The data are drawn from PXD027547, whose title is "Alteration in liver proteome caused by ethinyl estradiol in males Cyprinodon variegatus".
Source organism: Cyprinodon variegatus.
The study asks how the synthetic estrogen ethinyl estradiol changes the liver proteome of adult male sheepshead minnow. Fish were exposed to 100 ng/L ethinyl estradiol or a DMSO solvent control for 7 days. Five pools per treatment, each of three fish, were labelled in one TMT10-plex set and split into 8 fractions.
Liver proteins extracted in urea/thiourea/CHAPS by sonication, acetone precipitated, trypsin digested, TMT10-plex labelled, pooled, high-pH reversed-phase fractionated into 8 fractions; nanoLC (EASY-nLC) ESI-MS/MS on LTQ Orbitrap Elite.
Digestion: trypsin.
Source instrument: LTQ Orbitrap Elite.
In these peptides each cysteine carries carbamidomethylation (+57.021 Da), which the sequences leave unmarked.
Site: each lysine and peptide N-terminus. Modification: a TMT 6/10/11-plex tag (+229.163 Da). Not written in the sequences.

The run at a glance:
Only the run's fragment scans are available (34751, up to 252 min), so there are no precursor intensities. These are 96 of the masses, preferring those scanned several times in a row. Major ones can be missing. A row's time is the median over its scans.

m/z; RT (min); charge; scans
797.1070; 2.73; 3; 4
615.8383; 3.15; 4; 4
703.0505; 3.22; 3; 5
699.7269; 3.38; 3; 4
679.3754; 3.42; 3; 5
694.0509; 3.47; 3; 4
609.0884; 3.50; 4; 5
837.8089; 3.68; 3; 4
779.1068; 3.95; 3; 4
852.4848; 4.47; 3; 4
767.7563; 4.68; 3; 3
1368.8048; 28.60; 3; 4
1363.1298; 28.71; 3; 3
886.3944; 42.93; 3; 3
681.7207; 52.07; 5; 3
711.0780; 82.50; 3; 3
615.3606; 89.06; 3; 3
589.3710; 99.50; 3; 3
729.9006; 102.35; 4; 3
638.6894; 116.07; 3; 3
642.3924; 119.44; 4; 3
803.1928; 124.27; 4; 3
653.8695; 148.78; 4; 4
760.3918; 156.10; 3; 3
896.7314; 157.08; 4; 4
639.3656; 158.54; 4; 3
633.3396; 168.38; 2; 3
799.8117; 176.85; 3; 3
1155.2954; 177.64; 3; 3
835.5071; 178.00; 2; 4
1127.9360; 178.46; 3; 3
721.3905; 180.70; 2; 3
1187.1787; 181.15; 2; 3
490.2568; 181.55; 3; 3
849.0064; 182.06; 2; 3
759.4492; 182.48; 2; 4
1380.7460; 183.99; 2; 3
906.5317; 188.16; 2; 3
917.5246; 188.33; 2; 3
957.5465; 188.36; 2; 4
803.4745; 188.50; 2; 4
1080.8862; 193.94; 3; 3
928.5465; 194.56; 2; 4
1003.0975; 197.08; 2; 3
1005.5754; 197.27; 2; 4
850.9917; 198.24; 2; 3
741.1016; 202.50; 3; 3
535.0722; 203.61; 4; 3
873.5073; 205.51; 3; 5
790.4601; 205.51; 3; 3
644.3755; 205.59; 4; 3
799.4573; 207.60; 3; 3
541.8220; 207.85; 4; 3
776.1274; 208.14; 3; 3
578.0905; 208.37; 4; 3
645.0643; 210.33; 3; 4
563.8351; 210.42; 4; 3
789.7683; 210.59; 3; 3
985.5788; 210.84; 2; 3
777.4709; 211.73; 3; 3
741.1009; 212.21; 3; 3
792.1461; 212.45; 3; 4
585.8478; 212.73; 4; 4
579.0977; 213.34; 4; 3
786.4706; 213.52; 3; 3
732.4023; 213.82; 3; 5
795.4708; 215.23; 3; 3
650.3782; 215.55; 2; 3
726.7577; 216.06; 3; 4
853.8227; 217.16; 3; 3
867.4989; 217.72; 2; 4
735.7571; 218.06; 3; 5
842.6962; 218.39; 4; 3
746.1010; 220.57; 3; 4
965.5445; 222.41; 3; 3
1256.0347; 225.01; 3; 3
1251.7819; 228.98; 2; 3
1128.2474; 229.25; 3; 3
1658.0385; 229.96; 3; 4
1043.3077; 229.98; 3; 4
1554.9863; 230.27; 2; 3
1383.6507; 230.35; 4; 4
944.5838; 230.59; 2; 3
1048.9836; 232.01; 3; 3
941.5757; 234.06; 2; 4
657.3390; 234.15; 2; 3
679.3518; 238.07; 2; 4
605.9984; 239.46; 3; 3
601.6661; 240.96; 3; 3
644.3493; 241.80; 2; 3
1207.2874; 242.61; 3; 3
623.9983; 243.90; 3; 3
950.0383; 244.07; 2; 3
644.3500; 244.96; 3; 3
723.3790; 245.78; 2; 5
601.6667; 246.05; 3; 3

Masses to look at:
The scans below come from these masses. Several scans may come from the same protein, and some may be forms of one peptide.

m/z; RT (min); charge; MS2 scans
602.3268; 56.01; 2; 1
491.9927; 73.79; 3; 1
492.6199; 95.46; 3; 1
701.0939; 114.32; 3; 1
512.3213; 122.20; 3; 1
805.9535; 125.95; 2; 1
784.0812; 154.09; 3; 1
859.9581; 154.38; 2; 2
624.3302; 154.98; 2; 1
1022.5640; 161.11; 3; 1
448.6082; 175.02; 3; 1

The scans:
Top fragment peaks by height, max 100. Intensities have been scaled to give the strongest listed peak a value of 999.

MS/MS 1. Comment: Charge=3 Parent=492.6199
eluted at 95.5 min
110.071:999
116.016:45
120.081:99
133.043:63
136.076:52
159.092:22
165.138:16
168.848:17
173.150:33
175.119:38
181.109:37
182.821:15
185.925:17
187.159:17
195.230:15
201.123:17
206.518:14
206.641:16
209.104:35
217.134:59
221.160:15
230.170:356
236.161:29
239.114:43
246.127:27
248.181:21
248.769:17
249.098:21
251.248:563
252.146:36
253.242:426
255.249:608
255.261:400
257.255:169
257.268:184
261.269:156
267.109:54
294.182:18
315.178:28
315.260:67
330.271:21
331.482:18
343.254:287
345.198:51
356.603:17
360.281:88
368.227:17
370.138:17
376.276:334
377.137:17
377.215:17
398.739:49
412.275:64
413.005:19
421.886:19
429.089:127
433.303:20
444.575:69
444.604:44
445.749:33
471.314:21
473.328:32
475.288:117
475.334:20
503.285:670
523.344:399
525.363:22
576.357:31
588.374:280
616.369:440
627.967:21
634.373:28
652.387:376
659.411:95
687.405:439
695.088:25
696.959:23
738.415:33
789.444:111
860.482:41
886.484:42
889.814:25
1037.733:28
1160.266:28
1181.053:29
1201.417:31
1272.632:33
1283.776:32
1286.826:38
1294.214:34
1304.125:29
Rank 1: ICLAHEFK (confidence 0.99)
Marked peaks: 376.276 [y1], 523.344 [y2], 652.387 [y3], 789.444 [y4], 860.482 [y5], 343.254 [b1], 503.285 [b2], 616.369 [b3], 687.405 [b4], 634.373 [y3-H2O], 315.260 [a1], 475.288 [a2], 588.374 [a3], 659.411 [a4], 181.109 [int AH-CO], 209.104 [int AH], 239.114 [int HE-CO], 249.098 [int HE-H2O], 267.109 [int HE], 110.071 [Imm-H], 120.081 [Imm-F], 133.043 [Imm-C(cam)], 230.170 [tag ion]

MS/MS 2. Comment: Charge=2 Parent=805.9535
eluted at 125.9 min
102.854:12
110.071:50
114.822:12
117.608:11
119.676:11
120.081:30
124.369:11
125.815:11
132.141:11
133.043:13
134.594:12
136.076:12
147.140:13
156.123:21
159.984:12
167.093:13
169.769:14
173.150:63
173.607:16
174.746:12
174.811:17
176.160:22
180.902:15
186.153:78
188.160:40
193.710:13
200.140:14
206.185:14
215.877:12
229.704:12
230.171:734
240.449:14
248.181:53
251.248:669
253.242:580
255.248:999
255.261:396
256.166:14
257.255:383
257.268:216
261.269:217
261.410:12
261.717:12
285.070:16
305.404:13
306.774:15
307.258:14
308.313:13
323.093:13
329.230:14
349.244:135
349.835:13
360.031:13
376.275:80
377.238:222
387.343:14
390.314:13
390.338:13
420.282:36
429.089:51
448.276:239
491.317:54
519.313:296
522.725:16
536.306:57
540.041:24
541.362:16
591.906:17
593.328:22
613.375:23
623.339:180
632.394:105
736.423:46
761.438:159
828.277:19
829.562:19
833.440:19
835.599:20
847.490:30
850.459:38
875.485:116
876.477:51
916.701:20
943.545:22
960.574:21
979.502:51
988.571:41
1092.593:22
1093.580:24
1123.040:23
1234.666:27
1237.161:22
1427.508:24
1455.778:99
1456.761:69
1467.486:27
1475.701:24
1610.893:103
Rank 1: FAALENISCK (confidence 0.99)
Marked peaks: 376.275 [y1], 536.306 [y2], 623.339 [y3], 736.423 [y4], 850.459 [y5], 979.502 [y6], 1092.593 [y7], 1234.666 [y9], 377.238 [b1], 448.276 [b2], 519.313 [b3], 632.394 [b4], 761.438 [b5], 875.485 [b6], 988.571 [b7], 833.440 [y5-NH3], 349.244 [a1], 420.282 [a2], 491.317 [a3], 847.490 [a6], 960.574 [a7], 1610.893 [precursor], 256.166 [int AAL], 120.081 [Imm-F], 133.043 [Imm-C(cam)], 230.171 [tag ion]

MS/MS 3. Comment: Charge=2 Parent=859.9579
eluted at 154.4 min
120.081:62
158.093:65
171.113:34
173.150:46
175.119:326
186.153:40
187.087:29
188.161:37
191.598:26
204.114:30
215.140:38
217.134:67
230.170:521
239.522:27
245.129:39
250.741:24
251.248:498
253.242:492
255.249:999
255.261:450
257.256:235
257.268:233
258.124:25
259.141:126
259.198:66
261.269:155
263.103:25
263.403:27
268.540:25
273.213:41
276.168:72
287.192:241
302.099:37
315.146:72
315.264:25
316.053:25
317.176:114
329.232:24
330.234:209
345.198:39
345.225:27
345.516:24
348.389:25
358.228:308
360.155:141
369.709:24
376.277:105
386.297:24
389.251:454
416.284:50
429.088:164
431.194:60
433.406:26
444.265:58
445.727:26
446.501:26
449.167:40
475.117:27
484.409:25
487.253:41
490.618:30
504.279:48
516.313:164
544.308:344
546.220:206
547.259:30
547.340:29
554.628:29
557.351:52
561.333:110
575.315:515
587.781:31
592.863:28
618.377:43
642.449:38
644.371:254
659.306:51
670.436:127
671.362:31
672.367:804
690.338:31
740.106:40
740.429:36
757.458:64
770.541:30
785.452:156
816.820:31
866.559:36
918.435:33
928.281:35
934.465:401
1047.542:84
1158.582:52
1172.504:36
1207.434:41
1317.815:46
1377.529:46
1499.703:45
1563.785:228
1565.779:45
Rank 1: GAWQIPFDADLTR (confidence 0.99)
Marked peaks: 175.119 [y1], 276.168 [y2], 389.251 [y3], 504.279 [y4], 575.315 [y5], 690.338 [y6], 934.465 [y8], 1047.542 [y9], 287.192 [b1], 358.228 [b2], 544.308 [b3], 672.367 [b4], 785.452 [b5], 158.093 [y1-NH3], 259.141 [y2-NH3], 487.253 [y4-NH3], 1158.582 [y10-NH3], 259.198 [a1], 330.234 [a2], 516.313 [a3], 644.371 [a4], 757.458 [a5], 302.099 [int DAD], 360.155 [int PFD], 431.194 [int PFDA], 449.167 [int FDAD], 546.220 [int PFDAD], 659.306 [int PFDADL], 120.081 [Imm-F], 230.170 [tag ion]

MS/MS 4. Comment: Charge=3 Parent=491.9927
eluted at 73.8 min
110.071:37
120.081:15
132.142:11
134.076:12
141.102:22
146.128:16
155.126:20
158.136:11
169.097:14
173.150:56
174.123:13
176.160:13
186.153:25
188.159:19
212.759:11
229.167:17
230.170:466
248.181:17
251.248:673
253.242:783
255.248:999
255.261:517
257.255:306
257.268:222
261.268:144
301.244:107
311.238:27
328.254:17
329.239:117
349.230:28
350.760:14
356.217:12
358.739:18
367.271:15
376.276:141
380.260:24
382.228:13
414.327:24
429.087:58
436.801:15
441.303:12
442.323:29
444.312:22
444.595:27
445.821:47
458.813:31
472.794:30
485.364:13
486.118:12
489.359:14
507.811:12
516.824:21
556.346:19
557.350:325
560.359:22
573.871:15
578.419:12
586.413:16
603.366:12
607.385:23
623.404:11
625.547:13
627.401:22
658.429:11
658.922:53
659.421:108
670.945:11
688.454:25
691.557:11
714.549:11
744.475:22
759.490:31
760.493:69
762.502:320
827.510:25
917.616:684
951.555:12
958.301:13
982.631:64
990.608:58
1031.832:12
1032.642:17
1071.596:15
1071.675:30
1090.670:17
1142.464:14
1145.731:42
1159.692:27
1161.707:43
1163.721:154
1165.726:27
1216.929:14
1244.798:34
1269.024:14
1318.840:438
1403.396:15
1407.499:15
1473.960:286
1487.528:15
Rank 1: VIDPSKK (confidence 0.60); alternatively none of these (confidence 0.40)
Marked peaks: 376.276 [y1], 367.271 [y2++], 917.616 [y4], 1032.642 [y5], 516.824 [y5++], 1145.731 [y6], 329.239 [b1], 442.323 [b2], 557.350 [b3], 301.244 [a1], 414.327 [a2], 1473.960 [precursor], 230.170 [tag ion]

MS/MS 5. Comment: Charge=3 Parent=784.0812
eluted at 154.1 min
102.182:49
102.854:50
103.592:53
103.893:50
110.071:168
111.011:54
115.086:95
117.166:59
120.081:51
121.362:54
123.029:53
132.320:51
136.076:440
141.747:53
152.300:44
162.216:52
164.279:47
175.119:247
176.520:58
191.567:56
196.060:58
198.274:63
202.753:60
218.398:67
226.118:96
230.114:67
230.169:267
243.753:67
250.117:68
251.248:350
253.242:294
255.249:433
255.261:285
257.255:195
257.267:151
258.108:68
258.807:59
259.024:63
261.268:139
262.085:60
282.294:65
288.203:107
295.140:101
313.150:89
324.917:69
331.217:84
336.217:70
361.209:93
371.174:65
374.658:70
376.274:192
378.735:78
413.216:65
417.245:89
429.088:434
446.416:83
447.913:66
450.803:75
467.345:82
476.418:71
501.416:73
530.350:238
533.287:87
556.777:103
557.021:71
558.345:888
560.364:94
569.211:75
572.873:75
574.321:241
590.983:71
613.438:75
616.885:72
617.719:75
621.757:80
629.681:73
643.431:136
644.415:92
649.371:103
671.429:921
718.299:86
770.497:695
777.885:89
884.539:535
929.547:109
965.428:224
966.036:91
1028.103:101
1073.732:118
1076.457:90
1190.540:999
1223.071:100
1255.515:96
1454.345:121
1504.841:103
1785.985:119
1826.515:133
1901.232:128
Rank 1: TNLIVNYLPQSMSQDELR (confidence 0.99)
Marked peaks: 175.119 [y1], 288.203 [y2], 417.245 [y3], 965.428 [y8], 1190.540 [y10], 331.217 [b1], 558.345 [b3], 671.429 [b4], 770.497 [b5], 884.539 [b6], 1076.457 [y9-NH3], 530.350 [a3], 643.431 [a4], 295.140 [int PQS-H2O], 313.150 [int PQS], 136.076 [Imm-Y], 230.169 [tag ion]

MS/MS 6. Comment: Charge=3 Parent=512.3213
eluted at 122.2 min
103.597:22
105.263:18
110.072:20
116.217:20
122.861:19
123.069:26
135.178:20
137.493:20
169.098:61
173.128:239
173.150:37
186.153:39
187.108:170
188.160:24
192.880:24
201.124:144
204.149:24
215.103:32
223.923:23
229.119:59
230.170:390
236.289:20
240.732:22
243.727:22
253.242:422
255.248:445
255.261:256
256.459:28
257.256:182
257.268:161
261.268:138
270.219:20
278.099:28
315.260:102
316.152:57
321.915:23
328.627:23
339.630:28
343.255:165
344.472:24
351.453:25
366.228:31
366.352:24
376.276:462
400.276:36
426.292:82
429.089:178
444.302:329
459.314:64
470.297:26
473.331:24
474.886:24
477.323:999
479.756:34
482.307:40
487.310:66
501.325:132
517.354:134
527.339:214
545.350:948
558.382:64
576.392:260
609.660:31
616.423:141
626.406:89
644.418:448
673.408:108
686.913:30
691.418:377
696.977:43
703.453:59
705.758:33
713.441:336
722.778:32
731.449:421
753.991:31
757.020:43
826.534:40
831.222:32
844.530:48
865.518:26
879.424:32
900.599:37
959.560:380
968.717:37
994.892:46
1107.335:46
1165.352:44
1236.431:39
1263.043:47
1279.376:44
Rank 1: LTTVSLDVTK (confidence 0.99)
Marked peaks: 376.276 [y1], 477.323 [y2], 576.392 [y3], 691.418 [y4], 343.255 [b1], 444.302 [b2], 545.350 [b3], 644.418 [b4], 731.449 [b5], 844.530 [b6], 959.560 [b7], 459.314 [y2-H2O], 558.382 [y3-H2O], 673.408 [y4-H2O], 426.292 [b2-H2O], 527.339 [b3-H2O], 626.406 [b4-H2O], 713.441 [b5-H2O], 315.260 [a1], 517.354 [a3], 616.423 [a4], 703.453 [a5], 169.098 [int VS-H2O], 173.128 [int TV-CO], 187.108 [int VS], 201.124 [int TV], 215.103 [int DV], 229.119 [int LD], 316.152 [int SLD], 230.170 [tag ion]

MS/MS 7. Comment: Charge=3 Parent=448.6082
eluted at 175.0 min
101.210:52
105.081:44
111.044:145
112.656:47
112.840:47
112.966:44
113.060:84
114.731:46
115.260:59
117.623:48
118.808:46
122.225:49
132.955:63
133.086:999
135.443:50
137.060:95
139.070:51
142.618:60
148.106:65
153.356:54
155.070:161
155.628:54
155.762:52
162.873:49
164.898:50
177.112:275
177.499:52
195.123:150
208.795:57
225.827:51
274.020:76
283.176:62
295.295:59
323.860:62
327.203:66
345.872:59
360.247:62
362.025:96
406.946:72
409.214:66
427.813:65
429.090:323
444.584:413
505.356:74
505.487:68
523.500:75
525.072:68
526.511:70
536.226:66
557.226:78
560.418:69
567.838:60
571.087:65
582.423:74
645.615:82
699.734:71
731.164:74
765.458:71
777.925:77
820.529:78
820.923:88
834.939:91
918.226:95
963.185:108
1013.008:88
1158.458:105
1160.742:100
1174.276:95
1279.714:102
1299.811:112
Rank 1: unknown

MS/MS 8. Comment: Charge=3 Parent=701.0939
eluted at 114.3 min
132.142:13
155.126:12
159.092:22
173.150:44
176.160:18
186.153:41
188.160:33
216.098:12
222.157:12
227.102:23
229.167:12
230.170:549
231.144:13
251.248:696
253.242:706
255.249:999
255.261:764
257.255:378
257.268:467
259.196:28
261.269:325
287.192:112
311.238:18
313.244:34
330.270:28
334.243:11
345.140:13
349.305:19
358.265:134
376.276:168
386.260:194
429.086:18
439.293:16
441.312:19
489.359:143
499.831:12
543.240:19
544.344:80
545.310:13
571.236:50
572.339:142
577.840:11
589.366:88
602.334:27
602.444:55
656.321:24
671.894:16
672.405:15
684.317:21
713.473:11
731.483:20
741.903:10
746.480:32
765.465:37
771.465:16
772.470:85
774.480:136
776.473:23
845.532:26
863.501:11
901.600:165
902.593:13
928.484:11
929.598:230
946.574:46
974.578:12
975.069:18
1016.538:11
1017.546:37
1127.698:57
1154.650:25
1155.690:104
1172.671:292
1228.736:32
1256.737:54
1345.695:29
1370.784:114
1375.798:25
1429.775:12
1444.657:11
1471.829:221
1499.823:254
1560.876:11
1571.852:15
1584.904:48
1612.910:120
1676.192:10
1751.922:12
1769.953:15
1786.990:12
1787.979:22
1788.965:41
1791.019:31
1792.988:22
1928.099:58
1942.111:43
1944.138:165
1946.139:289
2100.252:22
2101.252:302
Rank 1: GVWKPETNELLK (confidence 0.99)
Marked peaks: 376.276 [y1], 489.359 [y2], 602.444 [y3], 731.483 [y4], 845.532 [y5], 946.574 [y6], 1172.671 [y8], 765.465 [y9++], 287.192 [b1], 386.260 [b2], 572.339 [b3], 929.598 [b4], 1155.690 [b6], 1256.737 [b7], 1370.784 [b8], 1499.823 [b9], 1612.910 [b10], 863.501 [b11++], 713.473 [y4-H2O], 577.840 [y8-H2O++], 741.903 [b9-NH3++], 259.196 [a1], 358.265 [a2], 544.344 [a3], 901.600 [a4], 1127.698 [a6], 1471.829 [a9], 2101.252 [precursor], 345.140 [int ETN], 571.236 [int PETNE], 684.317 [int PETNEL], 159.092 [Imm-W], 230.170 [tag ion]

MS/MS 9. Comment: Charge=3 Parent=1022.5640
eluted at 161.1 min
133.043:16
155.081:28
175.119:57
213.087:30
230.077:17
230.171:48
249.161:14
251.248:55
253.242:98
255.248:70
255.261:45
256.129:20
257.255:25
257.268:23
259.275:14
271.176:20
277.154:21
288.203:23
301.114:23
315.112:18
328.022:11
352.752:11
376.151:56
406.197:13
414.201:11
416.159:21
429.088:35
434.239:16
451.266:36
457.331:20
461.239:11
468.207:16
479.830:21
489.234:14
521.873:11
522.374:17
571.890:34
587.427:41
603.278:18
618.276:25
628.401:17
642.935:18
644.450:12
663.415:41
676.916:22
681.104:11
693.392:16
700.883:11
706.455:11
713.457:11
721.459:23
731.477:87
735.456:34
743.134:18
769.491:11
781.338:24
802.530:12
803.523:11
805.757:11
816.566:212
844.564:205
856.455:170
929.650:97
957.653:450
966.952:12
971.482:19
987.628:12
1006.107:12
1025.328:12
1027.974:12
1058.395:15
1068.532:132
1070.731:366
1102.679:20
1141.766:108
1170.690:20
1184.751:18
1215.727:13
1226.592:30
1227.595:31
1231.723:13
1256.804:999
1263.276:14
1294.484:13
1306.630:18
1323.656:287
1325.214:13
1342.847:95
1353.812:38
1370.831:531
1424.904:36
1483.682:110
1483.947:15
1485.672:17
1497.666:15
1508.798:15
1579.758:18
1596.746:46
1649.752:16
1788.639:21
Rank 1: KGSILLADNVICPGTPDYLEYIR (confidence 0.99)
Marked peaks: 175.119 [y1], 288.203 [y2], 451.266 [y3], 693.392 [y5], 856.455 [y6], 971.482 [y7], 1068.532 [y8], 1226.592 [y10], 1323.656 [y11], 1483.682 [y12], 587.427 [b1], 644.450 [b2], 731.477 [b3], 844.564 [b4], 957.653 [b5], 1070.731 [b6], 1141.766 [b7], 1256.804 [b8], 1370.831 [b9], 735.456 [b10++], 271.176 [y2-NH3], 434.239 [y3-NH3], 1306.630 [y11-NH3], 1579.758 [y13-NH3], 1353.812 [b9-NH3], 676.916 [b9-H2O++], 816.566 [a4], 929.650 [a5], 1342.847 [a9], 155.081 [int PG], 213.087 [int PD], 230.077 [int DN], 249.161 [int YL-CO], 256.129 [int PGT], 277.154 [int YL], 301.114 [int ADN], 315.112 [int CPG], 376.151 [int PDY], 406.197 [int YLE], 416.159 [int CPGT], 468.207 [int PGTPD], 489.234 [int PDYL], 618.276 [int PDYLE], 781.338 [int PDYLEY], 133.043 [Imm-C(cam)], 230.171 [tag ion], 1227.595 [y10 isotope]

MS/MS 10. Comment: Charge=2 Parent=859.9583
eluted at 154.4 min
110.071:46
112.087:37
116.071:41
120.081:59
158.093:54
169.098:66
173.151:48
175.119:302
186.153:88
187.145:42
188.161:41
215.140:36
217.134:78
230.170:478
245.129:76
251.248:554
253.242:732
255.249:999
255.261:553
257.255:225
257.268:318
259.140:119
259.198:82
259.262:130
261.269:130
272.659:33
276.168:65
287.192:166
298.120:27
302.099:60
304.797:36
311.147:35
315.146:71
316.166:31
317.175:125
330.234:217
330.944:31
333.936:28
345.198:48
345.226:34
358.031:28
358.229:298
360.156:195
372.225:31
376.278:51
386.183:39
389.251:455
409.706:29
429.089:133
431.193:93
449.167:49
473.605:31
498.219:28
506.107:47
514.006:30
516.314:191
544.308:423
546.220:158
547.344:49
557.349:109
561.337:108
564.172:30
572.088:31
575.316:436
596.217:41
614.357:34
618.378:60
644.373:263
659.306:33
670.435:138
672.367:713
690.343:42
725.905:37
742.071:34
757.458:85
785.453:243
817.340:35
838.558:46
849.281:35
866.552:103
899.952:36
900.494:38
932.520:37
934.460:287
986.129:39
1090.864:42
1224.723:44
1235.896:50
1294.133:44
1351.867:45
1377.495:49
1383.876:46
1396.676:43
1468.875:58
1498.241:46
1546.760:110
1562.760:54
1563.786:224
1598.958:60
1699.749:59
Same precursor as scan 3 and at about the same time. The peaks in common include that scan's b4, b5, y1, y2, y3, y5, y6 and y8.
Rank 1: GAWQIPFDADLTR (confidence 0.99)
Marked peaks: 175.119 [y1], 276.168 [y2], 389.251 [y3], 575.316 [y5], 690.343 [y6], 934.460 [y8], 287.192 [b1], 358.229 [b2], 544.308 [b3], 672.367 [b4], 785.453 [b5], 158.093 [y1-NH3], 259.140 [y2-NH3], 372.225 [y3-NH3], 259.198 [a1], 330.234 [a2], 516.314 [a3], 644.373 [a4], 757.458 [a5], 302.099 [int DAD], 360.156 [int PFD], 386.183 [int AWQ], 431.193 [int PFDA], 449.167 [int FDAD], 546.220 [int PFDAD], 659.306 [int PFDADL], 112.087 [Imm-R-NH3], 120.081 [Imm-F], 230.170 [tag ion]

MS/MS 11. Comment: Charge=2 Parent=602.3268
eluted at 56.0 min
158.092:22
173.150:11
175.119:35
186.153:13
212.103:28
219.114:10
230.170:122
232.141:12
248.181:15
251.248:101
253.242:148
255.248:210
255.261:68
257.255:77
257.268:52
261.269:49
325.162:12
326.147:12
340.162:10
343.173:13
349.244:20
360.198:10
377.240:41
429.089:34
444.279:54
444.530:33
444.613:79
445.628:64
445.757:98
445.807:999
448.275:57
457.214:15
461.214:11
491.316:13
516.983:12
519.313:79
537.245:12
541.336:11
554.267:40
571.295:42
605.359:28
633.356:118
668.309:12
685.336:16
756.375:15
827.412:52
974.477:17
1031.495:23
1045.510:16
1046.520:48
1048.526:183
Rank 1: FAANPNQGR (confidence 0.99)
Marked peaks: 175.119 [y1], 232.141 [y2], 360.198 [y3], 571.295 [y5], 685.336 [y6], 343.173 [y6++], 756.375 [y7], 827.412 [y8], 377.240 [b1], 448.275 [b2], 519.313 [b3], 633.356 [b4], 158.092 [y1-NH3], 457.214 [y4-NH3], 554.267 [y5-NH3], 668.309 [y6-NH3], 349.244 [a1], 491.316 [a3], 605.359 [a4], 230.170 [tag ion]

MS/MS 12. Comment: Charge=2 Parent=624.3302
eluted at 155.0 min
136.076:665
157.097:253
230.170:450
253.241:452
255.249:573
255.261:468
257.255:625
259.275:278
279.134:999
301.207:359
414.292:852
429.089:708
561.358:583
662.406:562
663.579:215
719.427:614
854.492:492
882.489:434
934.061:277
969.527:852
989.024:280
Rank 1: ALFTGYSPY (confidence 0.99)
Marked peaks: 279.134 [y2], 301.207 [b1], 414.292 [b2], 561.358 [b3], 662.406 [b4], 719.427 [b5], 882.489 [b6], 969.527 [b7], 854.492 [a6], 136.076 [Imm-Y], 230.170 [tag ion]

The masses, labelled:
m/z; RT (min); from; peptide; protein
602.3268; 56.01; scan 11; FAANPNQGR; ELAV-like protein (A0A3Q2D623)
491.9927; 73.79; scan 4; VIDPSKK (uncertain); Protein Z-dependent protease inhibitor-like (A0A3Q2FJJ5), if the peptide is right
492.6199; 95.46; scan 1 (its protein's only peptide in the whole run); ICLAHEFK; Non-lysosomal glucosylceramidase (A0A3Q2E8G8) (rests on one peptide)
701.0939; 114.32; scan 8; GVWKPETNELLK; Transmembrane protein 38B (A0A3Q2ECP9)
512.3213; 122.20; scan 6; LTTVSLDVTK; Dehydrogenase/reductase (SDR family) member 9 (A0A3Q2DN16)
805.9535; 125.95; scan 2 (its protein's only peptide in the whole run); FAALENISCK; Nuclear protein localization protein 4 homolog (A0A3Q2DFR7) (rests on one peptide)
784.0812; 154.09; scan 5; TNLIVNYLPQSMSQDELR; ELAV-like protein (A0A3Q2D623)
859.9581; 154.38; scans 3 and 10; GAWQIPFDADLTR; Protein Z-dependent protease inhibitor-like (A0A3Q2FJJ5)
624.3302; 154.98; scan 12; ALFTGYSPY; Transmembrane protein 38B (A0A3Q2ECP9)
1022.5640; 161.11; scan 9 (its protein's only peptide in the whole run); KGSILLADNVICPGTPDYLEYIR; catechol O-methyltransferase (A0A3Q2G899) (rests on one peptide)
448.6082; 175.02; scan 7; unknown; -

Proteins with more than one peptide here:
- Scans 5 and 11: 2 peptides of ELAV-like protein (A0A3Q2D623). These scans cover residues 54-71 and 223-231 of its 364 residues.
- Scans 8 and 12: 2 peptides of Transmembrane protein 38B (A0A3Q2ECP9). These scans cover residues 171-182 and 247-255 of its 321 residues.